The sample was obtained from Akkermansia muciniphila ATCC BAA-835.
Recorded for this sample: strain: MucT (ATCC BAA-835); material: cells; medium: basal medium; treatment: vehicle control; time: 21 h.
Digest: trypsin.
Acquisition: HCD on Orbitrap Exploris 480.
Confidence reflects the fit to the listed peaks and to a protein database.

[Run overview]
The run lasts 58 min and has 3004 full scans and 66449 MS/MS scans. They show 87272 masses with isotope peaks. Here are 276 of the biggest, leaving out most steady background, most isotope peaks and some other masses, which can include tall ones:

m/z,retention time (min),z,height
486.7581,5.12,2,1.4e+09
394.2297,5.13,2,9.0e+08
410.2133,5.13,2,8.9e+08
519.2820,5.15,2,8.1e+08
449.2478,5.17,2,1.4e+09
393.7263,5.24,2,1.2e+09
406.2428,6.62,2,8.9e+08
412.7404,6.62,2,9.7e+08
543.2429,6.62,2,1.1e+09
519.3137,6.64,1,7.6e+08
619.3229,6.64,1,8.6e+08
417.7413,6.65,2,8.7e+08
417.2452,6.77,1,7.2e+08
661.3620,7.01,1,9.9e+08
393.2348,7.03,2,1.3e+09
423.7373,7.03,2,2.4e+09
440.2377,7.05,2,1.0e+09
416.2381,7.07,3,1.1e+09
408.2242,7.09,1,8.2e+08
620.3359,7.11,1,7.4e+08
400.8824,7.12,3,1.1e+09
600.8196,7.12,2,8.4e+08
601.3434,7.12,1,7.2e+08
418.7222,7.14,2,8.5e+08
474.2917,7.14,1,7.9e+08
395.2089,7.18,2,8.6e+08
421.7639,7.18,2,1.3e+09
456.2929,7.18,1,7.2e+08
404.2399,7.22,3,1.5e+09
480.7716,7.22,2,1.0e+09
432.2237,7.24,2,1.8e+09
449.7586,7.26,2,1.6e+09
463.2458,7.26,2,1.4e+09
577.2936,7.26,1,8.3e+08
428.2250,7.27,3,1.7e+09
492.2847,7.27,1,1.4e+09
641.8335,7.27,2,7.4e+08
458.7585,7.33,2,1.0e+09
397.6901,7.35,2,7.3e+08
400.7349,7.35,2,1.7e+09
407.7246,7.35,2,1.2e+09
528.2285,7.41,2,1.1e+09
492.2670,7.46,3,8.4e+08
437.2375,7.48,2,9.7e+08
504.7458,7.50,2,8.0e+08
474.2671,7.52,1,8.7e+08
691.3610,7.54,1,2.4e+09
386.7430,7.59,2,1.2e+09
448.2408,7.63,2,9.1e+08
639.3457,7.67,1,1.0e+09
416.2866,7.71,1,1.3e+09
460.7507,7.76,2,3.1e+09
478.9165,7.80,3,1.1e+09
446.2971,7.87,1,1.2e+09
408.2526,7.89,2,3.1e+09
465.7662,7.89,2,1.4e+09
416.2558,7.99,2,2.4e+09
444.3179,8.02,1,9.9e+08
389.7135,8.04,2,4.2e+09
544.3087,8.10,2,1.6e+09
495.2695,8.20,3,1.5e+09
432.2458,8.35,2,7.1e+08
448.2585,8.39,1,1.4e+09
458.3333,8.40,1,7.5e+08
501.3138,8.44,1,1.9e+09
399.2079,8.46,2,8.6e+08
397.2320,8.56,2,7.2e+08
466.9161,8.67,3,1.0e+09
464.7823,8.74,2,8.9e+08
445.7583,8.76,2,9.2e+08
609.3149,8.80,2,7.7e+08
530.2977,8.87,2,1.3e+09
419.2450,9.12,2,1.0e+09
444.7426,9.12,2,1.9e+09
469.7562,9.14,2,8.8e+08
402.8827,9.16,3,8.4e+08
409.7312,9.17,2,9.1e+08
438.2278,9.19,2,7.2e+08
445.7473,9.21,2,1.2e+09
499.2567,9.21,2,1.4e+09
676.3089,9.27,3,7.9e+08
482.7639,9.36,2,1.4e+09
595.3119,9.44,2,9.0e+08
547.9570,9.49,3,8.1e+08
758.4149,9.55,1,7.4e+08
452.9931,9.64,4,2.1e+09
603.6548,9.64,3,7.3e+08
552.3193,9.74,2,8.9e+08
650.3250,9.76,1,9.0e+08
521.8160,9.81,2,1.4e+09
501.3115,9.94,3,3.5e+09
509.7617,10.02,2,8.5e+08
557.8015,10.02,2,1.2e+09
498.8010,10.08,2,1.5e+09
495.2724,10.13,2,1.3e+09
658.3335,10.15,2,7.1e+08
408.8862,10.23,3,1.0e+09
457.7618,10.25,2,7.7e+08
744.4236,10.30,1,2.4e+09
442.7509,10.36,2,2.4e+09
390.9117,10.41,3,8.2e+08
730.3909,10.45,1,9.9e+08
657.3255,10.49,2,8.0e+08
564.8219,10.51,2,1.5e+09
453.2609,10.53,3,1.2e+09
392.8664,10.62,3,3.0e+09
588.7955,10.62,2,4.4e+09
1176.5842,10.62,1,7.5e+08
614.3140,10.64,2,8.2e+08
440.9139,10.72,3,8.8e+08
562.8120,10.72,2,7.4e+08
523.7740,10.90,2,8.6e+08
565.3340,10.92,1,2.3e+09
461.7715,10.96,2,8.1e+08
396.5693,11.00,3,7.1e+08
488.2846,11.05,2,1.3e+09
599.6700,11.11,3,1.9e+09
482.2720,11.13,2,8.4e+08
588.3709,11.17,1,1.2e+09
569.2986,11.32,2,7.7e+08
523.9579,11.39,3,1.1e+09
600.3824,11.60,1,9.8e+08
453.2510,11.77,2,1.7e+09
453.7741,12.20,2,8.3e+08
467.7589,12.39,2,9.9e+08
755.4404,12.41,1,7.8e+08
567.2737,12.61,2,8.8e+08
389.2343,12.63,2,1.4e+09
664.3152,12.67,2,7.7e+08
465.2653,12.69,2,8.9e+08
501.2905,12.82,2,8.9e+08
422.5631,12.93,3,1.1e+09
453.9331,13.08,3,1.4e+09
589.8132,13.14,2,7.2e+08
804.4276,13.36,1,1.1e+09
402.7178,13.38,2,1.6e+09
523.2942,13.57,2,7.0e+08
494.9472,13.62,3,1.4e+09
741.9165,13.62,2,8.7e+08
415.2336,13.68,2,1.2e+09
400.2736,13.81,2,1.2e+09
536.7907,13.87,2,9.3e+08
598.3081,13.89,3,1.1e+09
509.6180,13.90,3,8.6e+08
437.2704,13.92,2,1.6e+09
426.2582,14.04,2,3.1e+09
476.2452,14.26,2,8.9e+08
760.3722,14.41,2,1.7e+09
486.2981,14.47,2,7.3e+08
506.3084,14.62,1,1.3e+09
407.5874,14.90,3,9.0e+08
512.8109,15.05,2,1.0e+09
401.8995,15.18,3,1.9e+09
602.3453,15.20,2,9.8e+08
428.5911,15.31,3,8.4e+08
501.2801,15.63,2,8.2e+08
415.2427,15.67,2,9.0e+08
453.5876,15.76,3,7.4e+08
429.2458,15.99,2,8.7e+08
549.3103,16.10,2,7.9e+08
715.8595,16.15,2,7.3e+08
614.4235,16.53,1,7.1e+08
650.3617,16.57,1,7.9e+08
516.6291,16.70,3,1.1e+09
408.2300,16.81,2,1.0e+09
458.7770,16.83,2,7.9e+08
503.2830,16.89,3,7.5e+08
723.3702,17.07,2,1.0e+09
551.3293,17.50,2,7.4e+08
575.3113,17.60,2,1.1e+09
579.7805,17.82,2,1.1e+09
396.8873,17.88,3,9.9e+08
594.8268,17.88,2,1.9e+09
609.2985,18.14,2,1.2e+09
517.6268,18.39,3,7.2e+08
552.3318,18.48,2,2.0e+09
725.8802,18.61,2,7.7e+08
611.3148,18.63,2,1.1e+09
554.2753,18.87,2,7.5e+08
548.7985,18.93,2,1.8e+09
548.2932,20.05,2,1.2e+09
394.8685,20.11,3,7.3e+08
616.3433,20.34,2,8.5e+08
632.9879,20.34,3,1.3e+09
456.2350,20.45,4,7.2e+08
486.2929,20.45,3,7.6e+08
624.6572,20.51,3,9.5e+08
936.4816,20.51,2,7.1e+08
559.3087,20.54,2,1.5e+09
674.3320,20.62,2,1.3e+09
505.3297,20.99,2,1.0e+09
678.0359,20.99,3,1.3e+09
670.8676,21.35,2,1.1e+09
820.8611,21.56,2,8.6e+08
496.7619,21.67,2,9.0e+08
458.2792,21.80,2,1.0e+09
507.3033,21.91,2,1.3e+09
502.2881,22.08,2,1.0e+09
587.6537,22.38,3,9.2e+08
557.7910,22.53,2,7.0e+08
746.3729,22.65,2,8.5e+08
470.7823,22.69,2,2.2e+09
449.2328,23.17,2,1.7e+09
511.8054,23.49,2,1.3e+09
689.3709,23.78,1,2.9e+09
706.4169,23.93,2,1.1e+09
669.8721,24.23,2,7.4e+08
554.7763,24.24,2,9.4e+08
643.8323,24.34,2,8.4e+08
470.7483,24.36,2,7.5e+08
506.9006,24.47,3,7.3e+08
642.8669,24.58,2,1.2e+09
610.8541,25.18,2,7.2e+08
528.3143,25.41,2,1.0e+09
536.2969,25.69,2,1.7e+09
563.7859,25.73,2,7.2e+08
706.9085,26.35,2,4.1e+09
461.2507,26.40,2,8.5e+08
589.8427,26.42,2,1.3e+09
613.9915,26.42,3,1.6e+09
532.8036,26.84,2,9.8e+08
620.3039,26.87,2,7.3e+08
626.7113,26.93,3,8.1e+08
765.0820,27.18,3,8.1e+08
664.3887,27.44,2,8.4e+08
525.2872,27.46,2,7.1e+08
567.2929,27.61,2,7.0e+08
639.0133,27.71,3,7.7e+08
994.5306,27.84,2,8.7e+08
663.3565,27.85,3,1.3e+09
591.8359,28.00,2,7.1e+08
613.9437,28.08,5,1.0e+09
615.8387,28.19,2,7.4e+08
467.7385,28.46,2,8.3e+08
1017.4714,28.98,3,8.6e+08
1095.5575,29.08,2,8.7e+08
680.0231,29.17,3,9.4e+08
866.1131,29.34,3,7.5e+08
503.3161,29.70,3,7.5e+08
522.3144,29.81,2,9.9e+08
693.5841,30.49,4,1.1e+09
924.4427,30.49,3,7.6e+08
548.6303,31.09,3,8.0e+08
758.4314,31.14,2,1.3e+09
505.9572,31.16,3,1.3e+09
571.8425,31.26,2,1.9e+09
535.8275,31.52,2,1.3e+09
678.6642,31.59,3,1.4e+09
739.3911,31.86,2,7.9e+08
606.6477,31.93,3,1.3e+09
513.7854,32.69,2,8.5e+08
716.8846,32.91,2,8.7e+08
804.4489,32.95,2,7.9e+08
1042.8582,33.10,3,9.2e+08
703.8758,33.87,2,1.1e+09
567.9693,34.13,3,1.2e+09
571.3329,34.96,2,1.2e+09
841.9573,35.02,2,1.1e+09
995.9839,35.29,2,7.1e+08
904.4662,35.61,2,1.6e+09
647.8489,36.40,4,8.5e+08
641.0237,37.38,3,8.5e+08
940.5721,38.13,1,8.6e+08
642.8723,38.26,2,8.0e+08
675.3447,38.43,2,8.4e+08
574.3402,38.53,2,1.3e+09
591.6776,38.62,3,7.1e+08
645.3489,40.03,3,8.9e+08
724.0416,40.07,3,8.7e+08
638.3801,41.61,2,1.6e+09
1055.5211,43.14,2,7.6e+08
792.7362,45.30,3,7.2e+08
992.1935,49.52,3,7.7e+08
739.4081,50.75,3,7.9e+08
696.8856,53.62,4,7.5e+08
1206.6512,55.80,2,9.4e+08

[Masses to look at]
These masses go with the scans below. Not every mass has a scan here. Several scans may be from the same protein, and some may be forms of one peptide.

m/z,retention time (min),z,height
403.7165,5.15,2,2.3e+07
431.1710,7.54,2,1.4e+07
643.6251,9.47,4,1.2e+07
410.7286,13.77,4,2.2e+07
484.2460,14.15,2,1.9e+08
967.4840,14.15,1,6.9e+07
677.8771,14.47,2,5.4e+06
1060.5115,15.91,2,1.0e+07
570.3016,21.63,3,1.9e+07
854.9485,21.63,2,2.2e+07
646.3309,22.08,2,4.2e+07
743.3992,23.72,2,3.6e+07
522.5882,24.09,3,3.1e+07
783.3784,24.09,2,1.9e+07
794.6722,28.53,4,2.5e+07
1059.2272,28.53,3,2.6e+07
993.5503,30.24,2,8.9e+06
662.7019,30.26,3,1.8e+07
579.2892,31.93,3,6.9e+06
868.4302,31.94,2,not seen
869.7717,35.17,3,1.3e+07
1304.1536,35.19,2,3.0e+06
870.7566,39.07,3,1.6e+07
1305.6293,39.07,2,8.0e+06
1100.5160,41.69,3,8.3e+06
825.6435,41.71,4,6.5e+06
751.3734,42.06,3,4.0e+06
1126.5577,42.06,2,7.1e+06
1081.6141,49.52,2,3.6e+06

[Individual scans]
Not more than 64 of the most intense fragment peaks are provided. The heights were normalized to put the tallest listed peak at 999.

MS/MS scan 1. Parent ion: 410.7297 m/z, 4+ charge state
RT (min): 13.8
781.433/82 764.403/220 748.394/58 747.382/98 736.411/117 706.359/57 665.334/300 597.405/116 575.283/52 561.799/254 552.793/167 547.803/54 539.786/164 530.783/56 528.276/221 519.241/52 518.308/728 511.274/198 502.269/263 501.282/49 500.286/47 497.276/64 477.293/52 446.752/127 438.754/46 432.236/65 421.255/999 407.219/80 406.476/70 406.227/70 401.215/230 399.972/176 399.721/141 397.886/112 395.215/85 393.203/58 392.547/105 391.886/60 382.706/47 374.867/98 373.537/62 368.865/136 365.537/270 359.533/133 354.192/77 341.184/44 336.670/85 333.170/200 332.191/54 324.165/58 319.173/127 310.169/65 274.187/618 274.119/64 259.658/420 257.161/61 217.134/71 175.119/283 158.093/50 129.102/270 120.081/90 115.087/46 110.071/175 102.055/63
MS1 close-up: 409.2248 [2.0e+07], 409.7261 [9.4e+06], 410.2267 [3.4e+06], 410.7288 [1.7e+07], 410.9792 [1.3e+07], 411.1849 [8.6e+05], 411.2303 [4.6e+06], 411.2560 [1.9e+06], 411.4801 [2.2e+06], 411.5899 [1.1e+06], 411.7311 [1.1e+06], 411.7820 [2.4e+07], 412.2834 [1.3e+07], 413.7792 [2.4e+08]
Peak identities: 175.119 y1 +R | 274.187 y2 +V | 421.255 y3 +F | 518.308 y4 +P | 259.658 y4++ | 748.394 y6 +ET | 438.754 y7++ +K | 528.276 b4 | 665.334 b5 +H | 333.170 b5++ | 764.403 b6 +V | 382.706 b6++ | 446.752 b7++ +K | 511.274 b8++ +E | 341.184 b8+++ | 561.799 b9++ +T | 374.867 b9+++ | 407.219 b10+++ +P | 158.093 y1-NH3 | 257.161 y2-NH3 | 501.282 y4-NH3 | 547.803 y9-H2O++ | 324.165 b5-H2O++ | 747.382 b6-NH3 | 502.269 b8-H2O++ | 552.793 b9-H2O++ | 102.055 a1 | 736.411 a6 | 406.227 parent-H2O++++ | 110.071 H immonium | 120.081 F immonium | 406.476 parent-H2O++++ 13C
Candidates, best first:
* ERLEHVKETPFVR (0.99)
Protein: Asparagine--tRNA ligase (asnS, B2UPZ1)

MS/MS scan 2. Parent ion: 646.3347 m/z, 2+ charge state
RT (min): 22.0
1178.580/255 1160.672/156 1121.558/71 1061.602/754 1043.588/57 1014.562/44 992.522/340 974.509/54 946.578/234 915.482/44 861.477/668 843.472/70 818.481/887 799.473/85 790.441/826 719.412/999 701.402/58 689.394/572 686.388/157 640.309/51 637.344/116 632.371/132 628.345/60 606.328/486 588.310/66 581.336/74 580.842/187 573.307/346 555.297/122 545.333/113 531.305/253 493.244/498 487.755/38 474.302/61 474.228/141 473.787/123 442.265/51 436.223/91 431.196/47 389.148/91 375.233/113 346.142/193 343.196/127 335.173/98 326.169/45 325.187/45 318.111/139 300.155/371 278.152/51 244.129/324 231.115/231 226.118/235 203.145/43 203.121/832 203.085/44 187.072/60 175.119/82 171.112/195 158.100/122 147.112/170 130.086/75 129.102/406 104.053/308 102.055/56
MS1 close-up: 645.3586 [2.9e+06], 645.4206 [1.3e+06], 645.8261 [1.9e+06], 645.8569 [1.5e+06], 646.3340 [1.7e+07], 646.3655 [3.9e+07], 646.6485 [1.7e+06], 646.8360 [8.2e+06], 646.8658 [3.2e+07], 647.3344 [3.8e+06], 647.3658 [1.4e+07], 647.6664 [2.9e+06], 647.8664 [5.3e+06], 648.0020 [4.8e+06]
Peak identities: 175.119 y1 +R | 375.233 y3 +SI | 474.302 y4 +V | 632.371 y6 +SA | 689.394 y7 +G | 790.441 y8 +T | 861.477 y9 +A | 992.522 y10 +M | 1121.558 y11 +E | 1178.580 y12 +G | 171.112 b2 +IG | 300.155 b3 +E | 431.196 b4 +M | 843.472 y9-H2O | 974.509 y10-H2O | 487.755 y10-H2O++ | 318.111 internal GEM | 389.148 internal GEMA | 102.055 E immonium | 104.053 M immonium
Candidates, best first:
* IGEMATGSAVSIR (0.90)
Protein: Asparagine--tRNA ligase (asnS, B2UPZ1)
Probable co-eluting peptide: MVDKVILGTGMK, 2+, precursor 646.37. Ions: 147.112 y1 | 231.115 b2 | 278.152 y2 | 335.173 y3 | 346.142 b3 | 436.223 y4 | 493.244 y5 | 573.307 b5 | 606.328 y6 | 686.388 b6 | 719.412 y7 | 799.473 b7 | 818.481 y8 | 946.578 y9 | 1014.562 b10 | 1061.602 y10 | 1160.672 y11

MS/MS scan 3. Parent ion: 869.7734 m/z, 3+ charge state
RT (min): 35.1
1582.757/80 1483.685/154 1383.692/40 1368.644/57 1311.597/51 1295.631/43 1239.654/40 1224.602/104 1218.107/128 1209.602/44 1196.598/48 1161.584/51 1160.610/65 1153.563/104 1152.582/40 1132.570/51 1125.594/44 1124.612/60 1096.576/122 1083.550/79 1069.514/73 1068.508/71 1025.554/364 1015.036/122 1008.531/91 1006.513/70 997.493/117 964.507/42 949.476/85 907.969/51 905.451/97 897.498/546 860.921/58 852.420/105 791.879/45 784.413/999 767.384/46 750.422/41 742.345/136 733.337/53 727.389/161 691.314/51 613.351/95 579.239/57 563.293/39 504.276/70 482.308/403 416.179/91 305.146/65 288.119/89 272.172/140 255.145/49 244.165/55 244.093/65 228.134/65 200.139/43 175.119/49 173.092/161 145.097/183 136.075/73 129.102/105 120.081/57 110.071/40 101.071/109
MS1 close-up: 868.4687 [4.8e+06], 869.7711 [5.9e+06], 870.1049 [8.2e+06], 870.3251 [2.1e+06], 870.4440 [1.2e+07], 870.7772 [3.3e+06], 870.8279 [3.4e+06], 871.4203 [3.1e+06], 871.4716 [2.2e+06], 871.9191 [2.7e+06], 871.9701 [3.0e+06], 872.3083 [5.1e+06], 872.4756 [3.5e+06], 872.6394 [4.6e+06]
Peak identities: 175.119 y1 +R | 272.172 y2 +P | 482.308 y4 +PL | 613.351 y5 +M | 727.389 y6 +N | 784.413 y7 +G | 897.498 y8 +I | 1025.554 y9 +Q | 1124.612 y10 +V | 1239.654 y11 +D | 1383.692 y13 +GS | 907.969 y17++ | 964.507 y18++ +I | 1015.036 y19++ +T | 1096.576 y20++ +Y | 1160.610 y21++ +Q | 1218.107 y22++ +D | 173.092 b2 +TA | 288.119 b3 +D | 416.179 b4 +Q | 579.239 b5 +Y | 949.476 b8 +TIR | 1153.563 b10 +GF | 1224.602 b11 +A | 1368.644 b13 +GS | 1483.685 b14 +D | 742.345 b14++ | 1582.757 b15 +V | 791.879 b15++ | 255.145 y2-NH3 | 767.384 y7-NH3 | 1008.531 y9-NH3 | 1209.602 y22-NH3++ | 733.337 b14-H2O++ | 145.097 a2 | 1196.598 a11 | 200.139 internal VQ-CO | 228.134 internal VQ | 244.093 internal DQ | 101.071 Q immonium | 120.081 F immonium | 136.075 Y immonium
Candidates, best first:
* TADQYTIRGFAGSDVQIGNMPLPR (0.99)
Protein: TonB-dependent receptor (Amuc_0336, B2UMW9)

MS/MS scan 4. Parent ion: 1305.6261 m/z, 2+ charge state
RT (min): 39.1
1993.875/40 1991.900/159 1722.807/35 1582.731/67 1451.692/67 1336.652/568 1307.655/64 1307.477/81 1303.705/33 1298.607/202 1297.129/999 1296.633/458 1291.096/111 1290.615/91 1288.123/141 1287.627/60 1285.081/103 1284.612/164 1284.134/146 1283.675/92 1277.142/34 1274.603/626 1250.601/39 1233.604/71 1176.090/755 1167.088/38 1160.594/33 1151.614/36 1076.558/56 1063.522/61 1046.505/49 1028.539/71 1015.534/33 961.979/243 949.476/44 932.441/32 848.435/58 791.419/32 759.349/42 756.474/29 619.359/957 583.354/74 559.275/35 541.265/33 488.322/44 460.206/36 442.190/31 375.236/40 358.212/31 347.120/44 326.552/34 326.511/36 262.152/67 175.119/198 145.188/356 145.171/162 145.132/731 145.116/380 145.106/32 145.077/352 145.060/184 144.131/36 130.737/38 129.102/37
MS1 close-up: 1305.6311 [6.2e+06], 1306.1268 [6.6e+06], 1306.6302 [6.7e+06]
Peak identities: 175.119 y1 +R | 262.152 y2 +S | 375.236 y3 +L | 488.322 y4 +L | 619.359 y5 +M | 791.419 y7 +GD | 848.435 y8 +G | 949.476 y9 +T | 1063.522 y10 +N | 1336.652 y13 +SSV | 1451.692 y14 +D | 1582.731 y15 +M | 961.979 y18++ +ALR | 1176.090 y22++ | 1233.604 y23++ +D | 1277.142 y24++ +S | 145.060 b2 +GS | 347.120 b4 +DS | 460.206 b5 +L | 559.275 b6 +V | 759.349 b8 +EA | 1028.539 b10 +LR | 1274.603 b12 +MD | 1991.900 b20 | 358.212 y3-NH3 | 932.441 y9-NH3 | 1046.505 y10-NH3 | 1167.088 y22-H2O++ | 442.190 b5-H2O | 541.265 b6-H2O | 1296.633 parent-H2O++ | 1297.129 parent-NH3++
Candidates, best first:
* GSDSLVEALRMDSSVNTGGDMLLSR (0.99)
Protein: TonB-dependent receptor (Amuc_0336, B2UMW9)

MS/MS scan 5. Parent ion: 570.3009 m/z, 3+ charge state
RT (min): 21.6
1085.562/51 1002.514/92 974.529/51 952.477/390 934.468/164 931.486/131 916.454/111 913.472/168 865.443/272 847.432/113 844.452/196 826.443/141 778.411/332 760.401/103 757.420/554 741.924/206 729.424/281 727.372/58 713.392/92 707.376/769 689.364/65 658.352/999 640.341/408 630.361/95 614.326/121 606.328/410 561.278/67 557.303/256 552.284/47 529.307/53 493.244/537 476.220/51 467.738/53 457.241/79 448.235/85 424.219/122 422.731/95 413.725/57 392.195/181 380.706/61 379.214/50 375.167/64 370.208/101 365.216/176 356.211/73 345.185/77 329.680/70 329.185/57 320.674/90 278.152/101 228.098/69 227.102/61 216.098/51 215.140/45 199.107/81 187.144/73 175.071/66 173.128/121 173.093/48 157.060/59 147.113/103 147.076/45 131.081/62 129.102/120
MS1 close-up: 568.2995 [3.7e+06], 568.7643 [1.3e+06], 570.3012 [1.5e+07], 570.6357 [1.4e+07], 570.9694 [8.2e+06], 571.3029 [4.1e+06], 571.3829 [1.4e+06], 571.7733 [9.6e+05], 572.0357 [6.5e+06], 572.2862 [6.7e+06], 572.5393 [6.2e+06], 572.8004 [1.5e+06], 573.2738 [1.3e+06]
Peak identities: 147.113 y1 +K | 278.152 y2 +M | 392.195 y3 +N | 493.244 y4 +T | 606.328 y5 +L | 707.376 y6 +T | 778.411 y7 +A | 865.443 y8 +S | 952.477 y9 +S | 557.303 b5 | 658.352 b6 +T | 329.680 b6++ | 757.420 b7 +V | 379.214 b7++ | 844.452 b8 +S | 422.731 b8++ | 931.486 b9 +S | 1002.514 b10 +A | 552.284 b11++ +T | 129.102 y1-H2O | 375.167 y3-NH3 | 476.220 y4-NH3 | 689.364 y6-H2O | 345.185 y6-H2O++ | 760.401 y7-H2O | 380.706 y7-H2O++ | 847.432 y8-H2O | 424.219 y8-H2O++ | 934.468 y9-H2O | 467.738 y9-H2O++ | 640.341 b6-H2O | 320.674 b6-H2O++ | 370.208 b7-H2O++ | 826.443 b8-H2O | 413.725 b8-H2O++ | 913.472 b9-H2O | 457.241 b9-H2O++ | 1085.562 b11-H2O | 173.128 a2 | 529.307 a5 | 630.361 a6 | 729.424 a7 | 974.529 a10 | 147.076 internal SS-CO | 157.060 internal SS-H2O | 173.093 internal AT | 175.071 internal SS | 187.144 internal TL-CO | 215.140 internal TL | 216.098 internal TN
Candidates, best first:
* SLRAETVSSATLTNMK (0.99)
Protein: TonB-dependent receptor (Amuc_0336, B2UMW9)

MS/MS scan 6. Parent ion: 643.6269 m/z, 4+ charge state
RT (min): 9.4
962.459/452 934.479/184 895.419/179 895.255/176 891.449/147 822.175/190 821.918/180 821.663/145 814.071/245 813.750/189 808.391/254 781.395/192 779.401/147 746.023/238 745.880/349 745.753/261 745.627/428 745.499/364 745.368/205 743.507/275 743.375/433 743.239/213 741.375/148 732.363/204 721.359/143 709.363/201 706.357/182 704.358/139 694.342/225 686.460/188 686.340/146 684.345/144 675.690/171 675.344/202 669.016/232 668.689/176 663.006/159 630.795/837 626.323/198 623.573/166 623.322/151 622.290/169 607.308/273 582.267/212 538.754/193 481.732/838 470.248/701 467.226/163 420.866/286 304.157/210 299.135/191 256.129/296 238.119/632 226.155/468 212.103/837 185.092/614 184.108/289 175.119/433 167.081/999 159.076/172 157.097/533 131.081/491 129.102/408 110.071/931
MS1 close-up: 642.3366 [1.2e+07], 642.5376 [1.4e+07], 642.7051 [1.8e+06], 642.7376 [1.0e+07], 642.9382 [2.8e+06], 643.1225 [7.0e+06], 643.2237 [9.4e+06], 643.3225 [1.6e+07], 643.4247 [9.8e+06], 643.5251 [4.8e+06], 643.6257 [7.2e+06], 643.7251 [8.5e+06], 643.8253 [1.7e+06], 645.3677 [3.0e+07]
Peak identities: no ion series assigned
Candidates, best first: unknown

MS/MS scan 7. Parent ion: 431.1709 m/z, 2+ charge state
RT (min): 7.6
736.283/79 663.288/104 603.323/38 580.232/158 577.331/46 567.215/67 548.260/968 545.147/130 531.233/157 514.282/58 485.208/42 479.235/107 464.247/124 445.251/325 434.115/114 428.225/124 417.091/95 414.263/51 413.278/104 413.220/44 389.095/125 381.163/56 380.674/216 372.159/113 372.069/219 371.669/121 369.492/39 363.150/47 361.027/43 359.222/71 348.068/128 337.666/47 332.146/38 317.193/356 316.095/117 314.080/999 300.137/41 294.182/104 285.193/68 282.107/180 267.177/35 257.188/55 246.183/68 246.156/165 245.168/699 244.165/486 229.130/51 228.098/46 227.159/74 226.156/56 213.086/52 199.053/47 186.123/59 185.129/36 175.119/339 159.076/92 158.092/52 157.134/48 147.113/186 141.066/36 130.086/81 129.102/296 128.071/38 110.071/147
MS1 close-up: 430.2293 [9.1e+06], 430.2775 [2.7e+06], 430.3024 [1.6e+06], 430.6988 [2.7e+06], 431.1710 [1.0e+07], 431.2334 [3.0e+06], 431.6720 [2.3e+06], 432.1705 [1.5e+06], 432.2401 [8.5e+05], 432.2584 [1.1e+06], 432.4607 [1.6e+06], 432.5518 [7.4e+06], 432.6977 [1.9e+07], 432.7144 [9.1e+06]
Peak identities: no ion series assigned
Candidates, best first: unidentified

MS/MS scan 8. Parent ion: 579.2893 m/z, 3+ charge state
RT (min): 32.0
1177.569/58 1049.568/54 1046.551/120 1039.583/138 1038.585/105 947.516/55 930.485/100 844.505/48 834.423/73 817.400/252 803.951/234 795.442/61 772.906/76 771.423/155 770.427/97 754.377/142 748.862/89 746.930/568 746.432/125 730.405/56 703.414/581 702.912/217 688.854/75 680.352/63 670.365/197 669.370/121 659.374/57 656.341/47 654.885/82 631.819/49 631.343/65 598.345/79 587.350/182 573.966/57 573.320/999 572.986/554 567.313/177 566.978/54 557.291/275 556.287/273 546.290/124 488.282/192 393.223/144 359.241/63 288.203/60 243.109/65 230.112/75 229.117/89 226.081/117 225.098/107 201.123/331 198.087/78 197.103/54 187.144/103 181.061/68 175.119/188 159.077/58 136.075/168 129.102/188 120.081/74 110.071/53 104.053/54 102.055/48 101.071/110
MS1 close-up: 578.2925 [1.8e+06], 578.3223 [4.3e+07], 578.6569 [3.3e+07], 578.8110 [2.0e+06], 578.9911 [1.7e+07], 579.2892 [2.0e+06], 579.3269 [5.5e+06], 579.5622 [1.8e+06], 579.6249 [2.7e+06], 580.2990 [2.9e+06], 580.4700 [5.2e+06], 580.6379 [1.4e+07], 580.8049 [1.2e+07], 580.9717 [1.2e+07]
Peak identities: 175.119 y1 +R | 288.203 y2 +L | 359.241 y3 +A | 488.282 y4 +E | 587.350 y5 +V | 1046.551 y10 | 631.343 y12++ +SK | 688.854 y13++ +D | 754.377 y14++ +M | 229.117 b2 +DL | 201.123 a2 | 102.055 E immonium | 104.053 M immonium
Candidates, best first:
* DLMDSKGSDSLVEALR (0.99)
Protein: TonB-dependent receptor (Amuc_0336, B2UMW9)

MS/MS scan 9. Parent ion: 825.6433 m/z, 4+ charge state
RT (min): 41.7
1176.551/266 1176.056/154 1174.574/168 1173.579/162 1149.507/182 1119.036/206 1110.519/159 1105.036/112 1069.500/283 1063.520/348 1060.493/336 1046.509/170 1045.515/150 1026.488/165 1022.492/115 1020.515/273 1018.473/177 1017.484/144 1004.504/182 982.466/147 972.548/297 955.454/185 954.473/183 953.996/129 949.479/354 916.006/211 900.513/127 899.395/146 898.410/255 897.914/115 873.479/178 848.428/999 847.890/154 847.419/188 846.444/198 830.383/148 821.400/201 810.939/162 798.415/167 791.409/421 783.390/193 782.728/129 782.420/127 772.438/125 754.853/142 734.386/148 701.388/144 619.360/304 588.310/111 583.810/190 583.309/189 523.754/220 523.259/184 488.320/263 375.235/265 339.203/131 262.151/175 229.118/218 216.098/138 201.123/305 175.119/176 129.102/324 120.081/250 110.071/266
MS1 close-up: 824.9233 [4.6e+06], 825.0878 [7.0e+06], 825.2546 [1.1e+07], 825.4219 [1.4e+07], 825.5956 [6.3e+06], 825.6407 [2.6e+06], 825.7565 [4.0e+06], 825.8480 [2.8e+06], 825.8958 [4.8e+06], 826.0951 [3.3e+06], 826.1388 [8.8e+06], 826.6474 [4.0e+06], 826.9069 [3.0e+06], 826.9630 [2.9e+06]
Against scan 4, this peptide measures about 689.31 Da heavier. Recurring here: that scan's y2, y3, y4, y5, y7, y8, y9 and y10. Shifted by that mass: scan 4's b5 to 1149.507 (b11 here).
Peak identities: 175.119 y1 +R | 262.151 y2 +S | 375.235 y3 +L | 488.320 y4 +L | 619.360 y5 +M | 734.386 y6 +D | 791.409 y7 +G | 848.428 y8 +G | 949.479 y9 +T | 1063.520 y10 +N | 1026.488 y19++ | 229.118 b2 +DL | 1149.507 b11 | 982.466 b18++ | 1069.500 b20++ +SS | 1119.036 b21++ +V | 1176.056 b22++ +N | 1045.515 y10-H2O | 523.259 y10-H2O++ | 523.754 y10-NH3++ | 1017.484 y19-H2O++ | 1060.493 b20-H2O++ | 1110.519 b21-NH3++ | 201.123 a2 | 216.098 internal NT | 1046.509 y10-H2O 13C | 1176.551 b22++ 13C
Candidates, best first:
* DLMDSKGSDSLVEALRMDSSVNTGGDMLLSR (0.99)
Protein: TonB-dependent receptor (Amuc_0336, B2UMW9)

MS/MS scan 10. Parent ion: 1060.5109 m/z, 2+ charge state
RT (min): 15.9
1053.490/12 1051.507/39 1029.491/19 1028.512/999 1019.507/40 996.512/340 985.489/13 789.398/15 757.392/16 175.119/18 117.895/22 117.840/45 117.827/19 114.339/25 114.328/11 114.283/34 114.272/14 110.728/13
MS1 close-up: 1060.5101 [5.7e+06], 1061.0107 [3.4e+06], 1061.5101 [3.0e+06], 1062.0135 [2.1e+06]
Peak identities: 175.119 y1 +R | 789.398 y13++ | 757.392 y13-CH4SO++ | 1028.512 parent-CH4SO++ | 1051.507 parent-H2O++
Candidates, best first:
* AAAAEEGVQEM[Oxidation]PERVM[Oxidation]TIR (0.60)
* something else (0.40)
Protein: TonB-dependent receptor (Amuc_0336, B2UMW9), if the peptide is right

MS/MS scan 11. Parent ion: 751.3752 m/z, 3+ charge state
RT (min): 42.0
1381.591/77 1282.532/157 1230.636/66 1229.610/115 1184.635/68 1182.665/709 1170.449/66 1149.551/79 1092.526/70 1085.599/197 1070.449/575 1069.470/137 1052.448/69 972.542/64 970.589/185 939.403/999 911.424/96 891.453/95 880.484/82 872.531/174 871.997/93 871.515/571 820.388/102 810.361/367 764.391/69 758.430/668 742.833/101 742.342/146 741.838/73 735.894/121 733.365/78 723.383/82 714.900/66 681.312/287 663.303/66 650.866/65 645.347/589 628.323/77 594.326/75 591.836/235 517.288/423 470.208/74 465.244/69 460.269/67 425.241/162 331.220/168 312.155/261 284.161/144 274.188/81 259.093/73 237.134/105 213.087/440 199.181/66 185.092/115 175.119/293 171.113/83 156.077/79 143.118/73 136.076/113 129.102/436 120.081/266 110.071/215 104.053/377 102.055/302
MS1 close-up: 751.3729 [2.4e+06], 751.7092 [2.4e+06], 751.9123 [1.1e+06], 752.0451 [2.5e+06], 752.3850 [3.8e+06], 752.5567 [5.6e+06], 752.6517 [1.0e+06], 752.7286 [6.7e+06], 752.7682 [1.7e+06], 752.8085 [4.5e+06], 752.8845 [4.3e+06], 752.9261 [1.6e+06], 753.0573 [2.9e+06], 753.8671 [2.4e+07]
Peak identities: 175.119 y1 +R | 274.188 y2 +V | 460.269 y3 +W | 517.288 y4 +G | 645.347 y5 +Q | 758.430 y6 +I | 871.515 y7 +L | 970.589 y8 +V | 1085.599 y9 +D | 1182.665 y10 +P | 591.836 y10++ | 237.134 b2 +HV | 465.244 b4 +LD | 681.312 b6 +SE | 810.361 b7 +E | 939.403 b8 +E | 470.208 b8++ | 1070.449 b9 +M | 1282.532 b11 +PD | 1381.591 b12 +V | 628.323 y5-NH3 | 663.303 b6-H2O | 1052.448 b9-H2O | 185.092 internal PD-CO | 213.087 internal PD | 259.093 internal EE | 312.155 internal PDV | 425.241 internal PDVL | 102.055 E immonium | 104.053 M immonium | 110.071 H immonium
Candidates, best first:
* HVLDSEEEMPDVLIQGWVR (0.99)
Protein: Asparagine--tRNA ligase (asnS, B2UPZ1)

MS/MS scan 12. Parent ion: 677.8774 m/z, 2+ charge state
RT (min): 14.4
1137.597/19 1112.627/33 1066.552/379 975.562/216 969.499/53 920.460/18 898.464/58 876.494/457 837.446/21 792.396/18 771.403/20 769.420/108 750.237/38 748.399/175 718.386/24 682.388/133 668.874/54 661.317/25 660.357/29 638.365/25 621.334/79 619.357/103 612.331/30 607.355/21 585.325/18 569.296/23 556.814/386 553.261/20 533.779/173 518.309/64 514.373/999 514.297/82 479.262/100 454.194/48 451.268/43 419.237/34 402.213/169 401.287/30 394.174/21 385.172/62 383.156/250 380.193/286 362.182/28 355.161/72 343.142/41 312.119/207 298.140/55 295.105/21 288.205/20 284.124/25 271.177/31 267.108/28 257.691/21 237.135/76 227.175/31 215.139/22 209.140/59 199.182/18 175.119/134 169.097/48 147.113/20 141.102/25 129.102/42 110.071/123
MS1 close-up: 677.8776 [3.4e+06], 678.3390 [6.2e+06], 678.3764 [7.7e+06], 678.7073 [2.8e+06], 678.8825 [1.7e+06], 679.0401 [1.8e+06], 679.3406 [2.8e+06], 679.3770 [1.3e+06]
Relative to scan 1, this peptide measures about 285.15 Da lighter. Recurring here: scan 1's y1, y4 and y6. Moved by the same mass: that scan's b5 to 380.193 (b3 here), b6 to 479.262 (b4 here).
Peak identities: 175.119 y1 +R | 518.309 y4 +PFV | 619.357 y5 +T | 748.399 y6 +E | 876.494 y7 +K | 975.562 y8 +V | 1112.627 y9 +H | 556.814 y9++ | 621.334 y10++ +E | 380.193 b3 +LEH | 479.262 b4 +V | 607.355 b5 +K | 837.446 b7 +ET | 612.331 y10-H2O++ | 362.182 b3-H2O | 718.386 b6-H2O | 215.139 a2 | 451.268 a4 | 668.874 parent-H2O++ | 110.071 H immonium
Candidates, best first:
* LEHVKETPFVR (0.99)
Protein: Asparagine--tRNA ligase (asnS, B2UPZ1)

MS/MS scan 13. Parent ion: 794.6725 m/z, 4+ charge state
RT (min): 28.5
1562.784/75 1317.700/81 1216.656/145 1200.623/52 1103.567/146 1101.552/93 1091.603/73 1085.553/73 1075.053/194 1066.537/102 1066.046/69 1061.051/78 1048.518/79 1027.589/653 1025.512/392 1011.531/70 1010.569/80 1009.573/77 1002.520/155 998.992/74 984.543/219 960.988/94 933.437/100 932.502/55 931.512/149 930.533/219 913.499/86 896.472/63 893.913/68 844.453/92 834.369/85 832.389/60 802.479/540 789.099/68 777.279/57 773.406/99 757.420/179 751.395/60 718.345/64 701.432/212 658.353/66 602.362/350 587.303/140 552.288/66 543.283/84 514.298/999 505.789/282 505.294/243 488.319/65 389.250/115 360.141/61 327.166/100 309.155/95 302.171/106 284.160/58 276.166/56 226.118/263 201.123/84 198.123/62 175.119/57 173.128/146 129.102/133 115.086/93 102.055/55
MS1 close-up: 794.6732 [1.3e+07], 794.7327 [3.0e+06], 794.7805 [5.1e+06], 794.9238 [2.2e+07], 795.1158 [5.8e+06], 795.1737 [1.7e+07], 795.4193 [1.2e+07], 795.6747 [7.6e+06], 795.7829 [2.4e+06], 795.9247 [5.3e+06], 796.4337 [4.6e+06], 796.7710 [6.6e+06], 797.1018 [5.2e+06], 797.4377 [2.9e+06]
Relative to scan 5, the neutral mass is about 1466.78 Da heavier. The peaks in common include that scan's b6, b7, b8, b10 and b11++.
Peak identities: 175.119 y1 +R | 276.166 y2 +T | 389.250 y3 +I | 488.319 y4 +V | 602.362 y5 +N | 701.432 y6 +V | 802.479 y7 +T | 930.533 y8 +Q | 1027.589 y9 +P | 514.298 y9++ | 201.123 b2 +SL | 658.353 b6 | 757.420 b7 +V | 844.453 b8 +S | 1002.520 b10 +SA | 1103.567 b11 +T | 552.288 b11++ | 1216.656 b12 +L | 1317.700 b13 +T | 1562.784 b15 +NM | 896.472 b17++ +KT | 960.988 b18++ +E | 1025.512 b19++ +E | 1075.053 b20++ +V | 1009.573 y9-H2O | 1010.569 y9-NH3 | 505.294 y9-H2O++ | 505.789 y9-NH3++ | 1085.553 b11-H2O | 543.283 b11-H2O++ | 1066.046 b20-H2O++ | 1066.537 b20-NH3++ | 173.128 a2 | 198.123 internal PQ-CO | 226.118 internal PQ | 309.155 internal PQT-H2O | 327.166 internal PQT | 360.141 internal TEE | 102.055 E immonium
Candidates, best first:
* SLRAETVSSATLTNMKTEEVPQTVNVITR (0.99)
Protein: TonB-dependent receptor (Amuc_0336, B2UMW9)

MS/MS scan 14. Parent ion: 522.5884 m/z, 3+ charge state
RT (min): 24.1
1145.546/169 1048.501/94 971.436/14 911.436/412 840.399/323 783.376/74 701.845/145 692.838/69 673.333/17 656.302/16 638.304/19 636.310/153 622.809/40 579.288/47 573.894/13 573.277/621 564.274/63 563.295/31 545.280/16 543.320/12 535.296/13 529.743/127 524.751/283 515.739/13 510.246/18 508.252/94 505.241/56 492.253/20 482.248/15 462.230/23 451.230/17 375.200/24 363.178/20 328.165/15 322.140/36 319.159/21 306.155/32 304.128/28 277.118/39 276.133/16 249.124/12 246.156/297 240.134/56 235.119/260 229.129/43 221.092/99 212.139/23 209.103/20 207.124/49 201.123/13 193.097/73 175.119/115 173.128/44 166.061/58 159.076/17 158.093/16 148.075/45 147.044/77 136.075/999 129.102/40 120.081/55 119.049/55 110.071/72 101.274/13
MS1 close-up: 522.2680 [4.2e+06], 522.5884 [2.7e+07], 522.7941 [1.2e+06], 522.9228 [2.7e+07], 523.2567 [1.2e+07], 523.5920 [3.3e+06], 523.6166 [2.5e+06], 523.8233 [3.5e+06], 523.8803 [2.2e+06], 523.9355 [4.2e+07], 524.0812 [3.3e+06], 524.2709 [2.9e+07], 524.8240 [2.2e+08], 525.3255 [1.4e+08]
Peak identities: 175.119 y1 +R | 451.230 y3 +FE | 508.252 y4 +G | 579.288 y5 +A | 636.310 y6 +G | 840.399 y8 +GF | 911.436 y9 +A | 1048.501 y10 +H | 524.751 y10++ | 1145.546 y11 +P | 573.277 y11++ | 622.809 y12++ +V | 673.333 y13++ +T | 701.845 y14++ +G | 221.092 b2 +YG | 322.140 b3 +T | 328.165 b6++ +VPH | 783.376 b8 +AG | 158.093 y1-NH3 | 564.274 y11-H2O++ | 692.838 y14-H2O++ | 304.128 b3-H2O | 319.159 b6-H2O++ | 193.097 a2 | 159.076 internal GT | 173.128 internal TV-CO | 201.123 internal TV | 207.124 internal PH-CO | 209.103 internal HA | 235.119 internal PH | 249.124 internal FE-CO | 276.133 internal AGF | 277.118 internal FE | 306.155 internal PHA | 363.178 internal PHAG | 510.246 internal PHAGF | 110.071 H immonium | 120.081 F immonium | 136.075 Y immonium
Candidates, best first:
* YGTVPHAGFGAGFER (0.99)
Protein: Asparagine--tRNA ligase (asnS, B2UPZ1)

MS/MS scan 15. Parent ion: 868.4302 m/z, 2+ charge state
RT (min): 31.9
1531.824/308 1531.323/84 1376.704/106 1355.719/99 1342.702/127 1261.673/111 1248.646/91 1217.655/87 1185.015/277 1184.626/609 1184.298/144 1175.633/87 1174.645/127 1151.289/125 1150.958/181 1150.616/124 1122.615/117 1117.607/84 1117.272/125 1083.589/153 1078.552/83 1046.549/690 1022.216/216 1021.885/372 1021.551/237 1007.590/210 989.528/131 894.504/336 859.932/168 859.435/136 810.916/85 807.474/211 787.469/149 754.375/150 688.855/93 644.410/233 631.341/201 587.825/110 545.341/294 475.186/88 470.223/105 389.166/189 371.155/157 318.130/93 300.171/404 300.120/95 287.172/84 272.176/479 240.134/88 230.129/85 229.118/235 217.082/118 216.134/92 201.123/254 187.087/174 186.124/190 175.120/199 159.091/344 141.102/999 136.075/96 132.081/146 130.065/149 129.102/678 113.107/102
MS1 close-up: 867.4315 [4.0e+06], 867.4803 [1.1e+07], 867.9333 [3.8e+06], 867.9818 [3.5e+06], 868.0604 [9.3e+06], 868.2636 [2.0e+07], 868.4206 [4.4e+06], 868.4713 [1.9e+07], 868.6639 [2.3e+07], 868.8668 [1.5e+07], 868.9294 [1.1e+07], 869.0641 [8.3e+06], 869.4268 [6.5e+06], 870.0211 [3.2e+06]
The same neutral mass as scan 8, at another charge and at about the same time. Shared peaks include that scan's b2, y1, y10, y12++, y13++ and y14++.
Peak identities: 175.120 y1 +R | 787.469 y7 | 989.528 y9 +SD | 1046.549 y10 +G | 1174.645 y11 +K | 587.825 y11++ | 1261.673 y12 +S | 631.341 y12++ | 1376.704 y13 +D | 688.855 y13++ | 754.375 y14++ +M | 810.916 y15++ +L | 229.118 b2 +DL | 475.186 b4 +MD | 201.123 a2
Candidates, best first:
* DLMDSKGSDSLVEALR (0.99)
Protein: TonB-dependent receptor (Amuc_0336, B2UMW9)
Probable co-eluting peptide: IWATDTVTTTGKPAALTLKPDRNEIKGDGYDLSYVTVAVR, 5+, precursor 868.07. Ions: 300.171 b2 | 545.341 y5 | 644.410 y6 | 807.474 y7 | 894.504 y8 | 1007.590 y9 | 1122.615 y10 | 1342.702 y12

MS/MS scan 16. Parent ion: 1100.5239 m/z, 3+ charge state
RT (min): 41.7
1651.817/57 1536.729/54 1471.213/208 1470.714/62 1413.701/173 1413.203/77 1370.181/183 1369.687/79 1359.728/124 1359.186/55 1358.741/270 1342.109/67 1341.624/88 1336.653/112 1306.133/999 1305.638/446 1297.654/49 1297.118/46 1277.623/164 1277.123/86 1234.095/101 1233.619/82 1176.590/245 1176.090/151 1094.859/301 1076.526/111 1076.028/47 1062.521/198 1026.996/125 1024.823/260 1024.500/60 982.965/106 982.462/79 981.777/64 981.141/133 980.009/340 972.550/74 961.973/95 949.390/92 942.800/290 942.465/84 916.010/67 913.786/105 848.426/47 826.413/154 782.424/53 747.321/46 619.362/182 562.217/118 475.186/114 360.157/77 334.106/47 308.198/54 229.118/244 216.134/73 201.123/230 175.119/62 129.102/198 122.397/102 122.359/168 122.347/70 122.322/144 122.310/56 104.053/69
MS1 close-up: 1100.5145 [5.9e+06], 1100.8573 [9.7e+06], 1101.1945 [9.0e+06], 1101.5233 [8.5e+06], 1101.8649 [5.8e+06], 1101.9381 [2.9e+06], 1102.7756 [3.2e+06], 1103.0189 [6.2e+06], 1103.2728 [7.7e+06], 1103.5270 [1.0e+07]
Same neutral mass as scan 9, in a different charge state and at about the same time. Shared peaks include scan 9's b2, b18++, y1, y5 and y8.
Peak identities: 175.119 y1 +R | 619.362 y5 | 848.426 y8 +GGD | 1336.653 y13 | 961.973 y18++ | 1076.028 y20++ +VE | 1176.090 y22++ +SL | 1233.619 y23++ +D | 1277.123 y24++ +S | 1305.638 y25++ +G | 1369.687 y26++ +K | 1413.203 y27++ +S | 1470.714 y28++ +D | 229.118 b2 +DL | 360.157 b3 +M | 475.186 b4 +D | 562.217 b5 +S | 747.321 b7 +KG | 949.390 b9 +SD | 982.462 b18++ | 1297.118 y25-NH3++ | 201.123 a2 | 1094.859 parent-NH3+++ | 334.106 internal MDS | 104.053 M immonium | 982.965 b18++ 13C | 1076.526 y20++ 13C | 1176.590 y22++ 13C | 1277.623 y24++ 13C | 1306.133 y25++ 13C | 1370.181 y26++ 13C | 1413.701 y27++ 13C | 1471.213 y28++ 13C
Candidates, best first:
* DLMDSKGSDSLVEALRMDSSVNTGGDMLLSR (0.90)
Protein: TonB-dependent receptor (Amuc_0336, B2UMW9)

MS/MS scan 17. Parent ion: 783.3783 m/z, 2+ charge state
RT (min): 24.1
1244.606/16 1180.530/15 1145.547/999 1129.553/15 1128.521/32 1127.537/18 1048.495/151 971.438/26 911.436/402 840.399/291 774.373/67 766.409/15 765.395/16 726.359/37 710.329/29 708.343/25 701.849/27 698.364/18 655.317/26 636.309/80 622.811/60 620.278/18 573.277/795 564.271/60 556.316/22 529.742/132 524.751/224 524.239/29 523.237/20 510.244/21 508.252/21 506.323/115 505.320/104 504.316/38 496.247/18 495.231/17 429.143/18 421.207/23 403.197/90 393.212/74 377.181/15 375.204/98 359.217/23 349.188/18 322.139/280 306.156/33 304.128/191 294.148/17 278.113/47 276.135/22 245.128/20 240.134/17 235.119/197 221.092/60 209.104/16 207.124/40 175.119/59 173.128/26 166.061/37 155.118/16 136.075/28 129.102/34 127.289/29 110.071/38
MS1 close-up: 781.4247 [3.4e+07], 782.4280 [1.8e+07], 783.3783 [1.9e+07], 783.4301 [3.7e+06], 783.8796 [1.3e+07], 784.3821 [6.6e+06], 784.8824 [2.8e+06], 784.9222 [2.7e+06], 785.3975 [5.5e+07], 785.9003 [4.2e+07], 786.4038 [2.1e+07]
Same neutral mass as scan 14, in a different charge state and at about the same time. The peaks in common include scan 14's y8, y9, y10, y10++, y11, y11++, y12++ and y14++.
Peak identities: 175.119 y1 +R | 508.252 y4 +GFE | 636.309 y6 +GA | 840.399 y8 +GF | 911.436 y9 +A | 1048.495 y10 +H | 524.751 y10++ | 1145.547 y11 +P | 573.277 y11++ | 1244.606 y12 +V | 622.811 y12++ | 701.849 y14++ +GT | 221.092 b2 +YG | 322.139 b3 +T | 421.207 b4 +V | 655.317 b6 +PH | 726.359 b7 +A | 1127.537 y11-H2O | 1128.521 y11-NH3 | 564.271 y11-H2O++ | 304.128 b3-H2O | 403.197 b4-H2O | 708.343 b7-H2O | 294.148 a3 | 393.212 a4 | 698.364 a7 | 774.373 parent-H2O++ | 207.124 internal PH-CO | 209.104 internal HA | 235.119 internal PH | 276.135 internal AGF | 306.156 internal PHA | 510.244 internal PHAGF | 110.071 H immonium | 136.075 Y immonium
Candidates, best first:
* YGTVPHAGFGAGFER (0.99)
Protein: Asparagine--tRNA ligase (asnS, B2UPZ1)

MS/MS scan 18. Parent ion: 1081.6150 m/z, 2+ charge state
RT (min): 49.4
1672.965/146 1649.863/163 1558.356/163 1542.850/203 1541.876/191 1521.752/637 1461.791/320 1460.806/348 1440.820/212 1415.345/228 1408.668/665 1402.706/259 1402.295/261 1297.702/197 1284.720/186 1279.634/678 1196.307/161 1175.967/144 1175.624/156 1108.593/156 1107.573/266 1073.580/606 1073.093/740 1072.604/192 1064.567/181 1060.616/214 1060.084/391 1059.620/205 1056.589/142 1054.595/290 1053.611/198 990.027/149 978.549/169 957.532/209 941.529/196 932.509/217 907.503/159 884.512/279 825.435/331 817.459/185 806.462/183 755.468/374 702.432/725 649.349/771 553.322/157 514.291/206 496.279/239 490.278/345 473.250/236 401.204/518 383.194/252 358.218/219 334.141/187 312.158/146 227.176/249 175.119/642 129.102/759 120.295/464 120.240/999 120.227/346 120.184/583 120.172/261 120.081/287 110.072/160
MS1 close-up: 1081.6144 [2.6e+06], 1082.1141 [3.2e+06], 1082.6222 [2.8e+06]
Peak identities: 175.119 y1 +R | 490.278 y4 +PFA | 702.432 y6 +VL | 817.459 y7 +D | 227.176 b2 +LL | 358.218 b3 +M | 1460.806 b13 | 1672.965 b15 +VL | 473.250 y4-NH3 | 1284.720 y11-NH3 | 1440.820 y13-NH3 | 1541.876 b14-H2O | 1542.850 b14-NH3 | 1072.604 parent-H2O++ | 1073.093 parent-NH3++ | 120.081 F immonium
Candidates, best first:
* LLMFVTGVTNIRDVLPFAR (0.90)
Protein: Asparagine--tRNA ligase (asnS, B2UPZ1)
Probable co-eluting peptide: AIDTLKLEGDEATGAQIVYR, 2+, precursor 1082.07. Ions: 401.204 b4 | 514.291 b5 | 755.468 b7 | 884.512 b8 | 907.503 y8 | 941.529 b9 | 1279.634 y12 | 1408.668 y13 | 1521.752 y14 | 1649.863 y15

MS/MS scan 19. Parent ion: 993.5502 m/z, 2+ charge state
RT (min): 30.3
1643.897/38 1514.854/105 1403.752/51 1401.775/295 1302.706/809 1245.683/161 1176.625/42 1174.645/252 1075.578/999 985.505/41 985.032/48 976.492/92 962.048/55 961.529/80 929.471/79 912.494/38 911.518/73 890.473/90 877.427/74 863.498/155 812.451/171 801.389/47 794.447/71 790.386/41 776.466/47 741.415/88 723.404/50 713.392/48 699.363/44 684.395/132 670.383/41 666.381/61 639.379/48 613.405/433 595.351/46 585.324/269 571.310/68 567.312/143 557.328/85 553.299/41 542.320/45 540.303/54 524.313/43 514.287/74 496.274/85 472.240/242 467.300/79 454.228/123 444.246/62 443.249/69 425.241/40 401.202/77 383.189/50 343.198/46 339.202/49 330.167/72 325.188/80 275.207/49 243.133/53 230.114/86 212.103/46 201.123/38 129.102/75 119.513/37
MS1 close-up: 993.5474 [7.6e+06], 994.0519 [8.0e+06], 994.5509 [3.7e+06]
Peak identities: 275.207 y2 +KK | 613.405 y5 +PLQ | 776.466 y6 +Y | 863.498 y7 +S | 1075.578 y9 +PD | 1174.645 y10 +V | 1245.683 y11 +A | 1302.706 y12 +G | 1401.775 y13 +V | 1514.854 y14 +L | 1643.897 y15 +E | 230.114 b3 +AAS | 343.198 b4 +L | 472.240 b5 +E | 585.324 b6 +L | 684.395 b7 +V | 741.415 b8 +G | 812.451 b9 +A | 911.518 b10 +V | 129.102 y1-H2O | 212.103 b3-H2O | 325.188 b4-H2O | 454.228 b5-H2O | 567.312 b6-H2O | 666.381 b7-H2O | 723.404 b8-H2O | 794.447 b9-H2O | 444.246 a5 | 557.328 a6 | 985.032 parent-NH3++ | 201.123 internal SL | 243.133 internal LE | 330.167 internal SLE | 339.202 internal PLQ | 383.189 internal AVPD | 401.202 internal ASLE | 443.249 internal SLEL | 467.300 internal PLQK
Candidates, best first:
* AASLELVGAVPDSYPLQKK (0.99)
Protein: Asparagine--tRNA ligase (asnS, B2UPZ1)

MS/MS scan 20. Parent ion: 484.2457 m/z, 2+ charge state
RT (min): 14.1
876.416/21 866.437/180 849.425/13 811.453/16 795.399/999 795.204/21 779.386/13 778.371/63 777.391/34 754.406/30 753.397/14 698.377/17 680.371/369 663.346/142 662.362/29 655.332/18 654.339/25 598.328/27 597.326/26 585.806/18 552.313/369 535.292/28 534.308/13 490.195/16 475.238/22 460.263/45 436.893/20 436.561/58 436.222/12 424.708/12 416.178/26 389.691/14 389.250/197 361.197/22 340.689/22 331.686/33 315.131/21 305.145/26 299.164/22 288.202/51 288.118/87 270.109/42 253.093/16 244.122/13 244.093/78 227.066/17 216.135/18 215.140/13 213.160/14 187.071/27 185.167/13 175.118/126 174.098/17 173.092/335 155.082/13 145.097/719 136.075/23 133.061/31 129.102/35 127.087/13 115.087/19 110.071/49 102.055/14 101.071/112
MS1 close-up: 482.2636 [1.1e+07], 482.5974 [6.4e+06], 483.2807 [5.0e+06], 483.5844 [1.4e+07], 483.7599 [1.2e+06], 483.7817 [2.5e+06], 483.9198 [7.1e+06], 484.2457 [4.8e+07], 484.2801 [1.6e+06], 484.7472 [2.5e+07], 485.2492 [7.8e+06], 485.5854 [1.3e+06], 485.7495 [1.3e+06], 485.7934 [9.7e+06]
Compared with scan 3, this peptide measures about 1639.82 Da lighter. Shared peaks include that scan's b2, b3, b4 and y1.
Peak identities: 175.118 y1 +R | 288.202 y2 +I | 389.250 y3 +T | 552.313 y4 +Y | 680.371 y5 +Q | 340.689 y5++ | 795.399 y6 +D | 866.437 y7 +A | 173.092 b2 +TA | 288.118 b3 +D | 416.178 b4 +Q | 534.308 y4-H2O | 662.362 y5-H2O | 663.346 y5-NH3 | 331.686 y5-H2O++ | 777.391 y6-H2O | 778.371 y6-NH3 | 389.691 y6-NH3++ | 155.082 b2-H2O | 270.109 b3-H2O | 145.097 a2 | 475.238 parent-H2O++ | 187.071 internal AD | 215.140 internal TI | 244.093 internal DQ | 315.131 internal ADQ | 101.071 Q immonium | 136.075 Y immonium | 174.098 b2 13C
Candidates, best first:
* TADQYTIR (0.99)
Protein: TonB-dependent receptor (Amuc_0336, B2UMW9)

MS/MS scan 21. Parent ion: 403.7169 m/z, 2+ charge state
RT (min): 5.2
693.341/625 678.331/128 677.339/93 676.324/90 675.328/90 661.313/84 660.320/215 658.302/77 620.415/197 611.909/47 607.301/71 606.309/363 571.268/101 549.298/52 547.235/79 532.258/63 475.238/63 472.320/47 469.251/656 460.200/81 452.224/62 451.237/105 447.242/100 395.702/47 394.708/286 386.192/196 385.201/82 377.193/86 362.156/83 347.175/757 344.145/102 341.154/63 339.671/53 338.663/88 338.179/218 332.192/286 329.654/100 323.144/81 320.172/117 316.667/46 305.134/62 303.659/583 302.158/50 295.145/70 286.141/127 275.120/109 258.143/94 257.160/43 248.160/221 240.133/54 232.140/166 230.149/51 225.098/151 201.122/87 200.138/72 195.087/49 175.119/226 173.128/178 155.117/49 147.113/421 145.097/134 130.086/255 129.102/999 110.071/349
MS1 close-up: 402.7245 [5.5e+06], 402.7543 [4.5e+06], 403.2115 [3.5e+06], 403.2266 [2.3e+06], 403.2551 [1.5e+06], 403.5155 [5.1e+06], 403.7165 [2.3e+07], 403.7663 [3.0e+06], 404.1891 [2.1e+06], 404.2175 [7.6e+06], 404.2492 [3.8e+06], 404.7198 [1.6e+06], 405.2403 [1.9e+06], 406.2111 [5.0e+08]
Peak identities: 147.113 y1 +K | 332.192 y3 +GQ | 469.251 y4 +H | 606.309 y5 +H | 303.659 y5++ | 693.341 y6 +S | 347.175 y6++ | 201.122 b2 +LS | 338.179 b3 +H | 475.238 b4 +H | 532.258 b5 +G | 660.320 b6 +Q | 129.102 y1-H2O | 130.086 y1-NH3 | 257.160 y2-H2O | 258.143 y2-NH3 | 451.237 y4-H2O | 452.224 y4-NH3 | 295.145 y5-NH3++ | 675.328 y6-H2O | 338.663 y6-NH3++ | 320.172 b3-H2O | 173.128 a2 | 447.242 a4 | 394.708 parent-H2O++ | 195.087 internal HG | 225.098 internal SH | 323.144 internal HGQ | 344.145 internal SHH-H2O | 362.156 internal SHH | 460.200 internal HHGQ | 110.071 H immonium
Candidates, best first:
* LSHHGQK (0.99)
Protein: TonB-dependent receptor (Amuc_0336, B2UMW9)

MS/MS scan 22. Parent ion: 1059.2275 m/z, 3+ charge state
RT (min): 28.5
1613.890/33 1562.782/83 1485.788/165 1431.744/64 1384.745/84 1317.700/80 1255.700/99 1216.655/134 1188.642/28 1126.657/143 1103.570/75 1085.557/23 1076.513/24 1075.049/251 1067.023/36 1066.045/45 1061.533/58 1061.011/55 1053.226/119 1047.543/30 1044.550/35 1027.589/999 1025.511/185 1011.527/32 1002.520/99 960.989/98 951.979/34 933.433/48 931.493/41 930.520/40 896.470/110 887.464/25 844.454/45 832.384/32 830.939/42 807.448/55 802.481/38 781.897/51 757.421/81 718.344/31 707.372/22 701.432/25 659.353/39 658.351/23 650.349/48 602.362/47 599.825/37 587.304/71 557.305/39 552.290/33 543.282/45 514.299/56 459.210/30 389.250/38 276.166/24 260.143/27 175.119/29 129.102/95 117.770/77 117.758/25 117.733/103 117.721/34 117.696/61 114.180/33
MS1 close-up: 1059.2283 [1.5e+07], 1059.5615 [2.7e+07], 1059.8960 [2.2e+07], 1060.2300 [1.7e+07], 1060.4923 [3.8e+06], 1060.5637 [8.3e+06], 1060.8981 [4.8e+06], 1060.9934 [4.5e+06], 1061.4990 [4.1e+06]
Same neutral mass as scan 13, in a different charge state and at about the same time. Shared peaks include scan 13's y1, y2, y3, y5, y6, y7, y9 and y9++.
Peak identities: 175.119 y1 +R | 276.166 y2 +T | 389.250 y3 +I | 602.362 y5 +NV | 701.432 y6 +V | 802.481 y7 +T | 1027.589 y9 +PQ | 514.299 y9++ | 1126.657 y10 +V | 1255.700 y11 +E | 1384.745 y12 +E | 1485.788 y13 +T | 1613.890 y14 +K | 807.448 y14++ | 557.305 b5 | 658.351 b6 +T | 757.421 b7 +V | 844.454 b8 +S | 931.493 b9 +S | 1002.520 b10 +A | 1103.570 b11 +T | 552.290 b11++ | 1216.655 b12 +L | 1317.700 b13 +T | 659.353 b13++ | 1431.744 b14 +N | 1562.782 b15 +M | 781.897 b15++ | 896.470 b17++ +KT | 960.989 b18++ +E | 1025.511 b19++ +E | 1075.049 b20++ +V | 1085.557 b11-H2O | 543.282 b11-H2O++ | 599.825 b12-H2O++ | 650.349 b13-H2O++ | 707.372 b14-H2O++ | 887.464 b17-H2O++ | 951.979 b18-H2O++ | 1066.045 b20-H2O++ | 1053.226 parent-H2O+++ | 260.143 internal MK | 459.210 internal TEEV
Candidates, best first:
* SLRAETVSSATLTNMKTEEVPQTVNVITR (0.99)
Protein: TonB-dependent receptor (Amuc_0336, B2UMW9)

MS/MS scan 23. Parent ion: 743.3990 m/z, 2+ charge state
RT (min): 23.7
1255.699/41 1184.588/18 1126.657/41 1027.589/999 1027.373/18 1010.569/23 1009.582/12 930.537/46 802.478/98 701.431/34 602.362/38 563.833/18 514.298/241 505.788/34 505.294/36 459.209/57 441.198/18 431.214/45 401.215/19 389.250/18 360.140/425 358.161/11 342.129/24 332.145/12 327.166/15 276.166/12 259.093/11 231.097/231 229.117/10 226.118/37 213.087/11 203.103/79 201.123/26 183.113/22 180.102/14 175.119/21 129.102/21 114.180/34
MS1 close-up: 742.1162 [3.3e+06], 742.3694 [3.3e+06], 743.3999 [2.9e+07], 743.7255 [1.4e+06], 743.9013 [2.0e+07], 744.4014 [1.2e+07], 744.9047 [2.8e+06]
Relative to scan 22, the neutral mass is about 1689.88 Da lighter. The peaks in common include scan 22's y3, y5, y6, y7, y9, y9++, y10 and y11.
Peak identities: 175.119 y1 +R | 276.166 y2 +T | 389.250 y3 +I | 602.362 y5 +NV | 701.431 y6 +V | 802.478 y7 +T | 930.537 y8 +Q | 1027.589 y9 +P | 514.298 y9++ | 1126.657 y10 +V | 563.833 y10++ | 1255.699 y11 +E | 231.097 b2 +TE | 360.140 b3 +E | 459.209 b4 +V | 1009.582 y9-H2O | 1010.569 y9-NH3 | 505.294 y9-H2O++ | 505.788 y9-NH3++ | 213.087 b2-H2O | 342.129 b3-H2O | 441.198 b4-H2O | 203.103 a2 | 332.145 a3 | 431.214 a4 | 183.113 internal TV-H2O | 201.123 internal TV | 226.118 internal PQ | 229.117 internal EV | 259.093 internal EE | 327.166 internal PQT | 358.161 internal EEV
Candidates, best first:
* TEEVPQTVNVITR (0.99)
Protein: TonB-dependent receptor (Amuc_0336, B2UMW9)

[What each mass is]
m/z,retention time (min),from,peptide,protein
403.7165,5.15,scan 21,LSHHGQK,TonB-dependent receptor (B2UMW9)
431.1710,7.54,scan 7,not assigned,-
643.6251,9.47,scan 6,not assigned,-
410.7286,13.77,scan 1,ERLEHVKETPFVR,asnS
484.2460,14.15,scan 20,TADQYTIR,TonB-dependent receptor (B2UMW9)
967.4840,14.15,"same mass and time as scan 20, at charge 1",TADQYTIR,TonB-dependent receptor (B2UMW9)
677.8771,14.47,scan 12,LEHVKETPFVR,asnS
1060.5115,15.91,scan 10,AAAAEEGVQEM[Oxidation]PERVM[Oxidation]TIR (uncertain),"TonB-dependent receptor (B2UMW9), if the peptide is right"
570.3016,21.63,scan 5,SLRAETVSSATLTNMK,TonB-dependent receptor (B2UMW9)
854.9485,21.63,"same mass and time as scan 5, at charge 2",SLRAETVSSATLTNMK,TonB-dependent receptor (B2UMW9)
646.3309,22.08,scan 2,IGEMATGSAVSIR,asnS
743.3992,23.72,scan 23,TEEVPQTVNVITR,TonB-dependent receptor (B2UMW9)
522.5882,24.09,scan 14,YGTVPHAGFGAGFER,asnS
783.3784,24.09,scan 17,YGTVPHAGFGAGFER,asnS
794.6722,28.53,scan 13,SLRAETVSSATLTNMKTEEVPQTVNVITR,TonB-dependent receptor (B2UMW9)
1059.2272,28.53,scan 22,SLRAETVSSATLTNMKTEEVPQTVNVITR,TonB-dependent receptor (B2UMW9)
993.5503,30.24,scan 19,AASLELVGAVPDSYPLQKK,asnS
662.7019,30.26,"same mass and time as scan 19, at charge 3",AASLELVGAVPDSYPLQKK,asnS
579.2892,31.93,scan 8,DLMDSKGSDSLVEALR,TonB-dependent receptor (B2UMW9)
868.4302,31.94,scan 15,DLMDSKGSDSLVEALR,TonB-dependent receptor (B2UMW9)
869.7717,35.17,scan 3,TADQYTIRGFAGSDVQIGNMPLPR,TonB-dependent receptor (B2UMW9)
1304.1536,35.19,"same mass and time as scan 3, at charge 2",TADQYTIRGFAGSDVQIGNMPLPR,TonB-dependent receptor (B2UMW9)
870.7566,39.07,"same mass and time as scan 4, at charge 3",GSDSLVEALRMDSSVNTGGDMLLSR,TonB-dependent receptor (B2UMW9)
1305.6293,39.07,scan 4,GSDSLVEALRMDSSVNTGGDMLLSR,TonB-dependent receptor (B2UMW9)
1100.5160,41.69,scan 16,DLMDSKGSDSLVEALRMDSSVNTGGDMLLSR,TonB-dependent receptor (B2UMW9)
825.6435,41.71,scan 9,DLMDSKGSDSLVEALRMDSSVNTGGDMLLSR,TonB-dependent receptor (B2UMW9)
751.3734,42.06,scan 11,HVLDSEEEMPDVLIQGWVR,asnS
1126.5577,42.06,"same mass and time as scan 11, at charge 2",HVLDSEEEMPDVLIQGWVR,asnS
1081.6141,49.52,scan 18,LLMFVTGVTNIRDVLPFAR,asnS

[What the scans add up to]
- Scans 1, 2, 11, 12, 14, 17, 18 and 19: 7 peptides of Asparagine--tRNA ligase (asnS, B2UPZ1). These scans cover residues 9-27, 63-75, 91-109, 288-300 and 416-449 of its 456 residues.
- Scans 3, 4, 5, 8, 9, 13, 15, 16, 20, 21, 22 and 23: 9 peptides of TonB-dependent receptor (Amuc_0336, B2UMW9). These scans cover residues 61-144 and 206-212 of its 740 residues. Scan 10 may belong here too.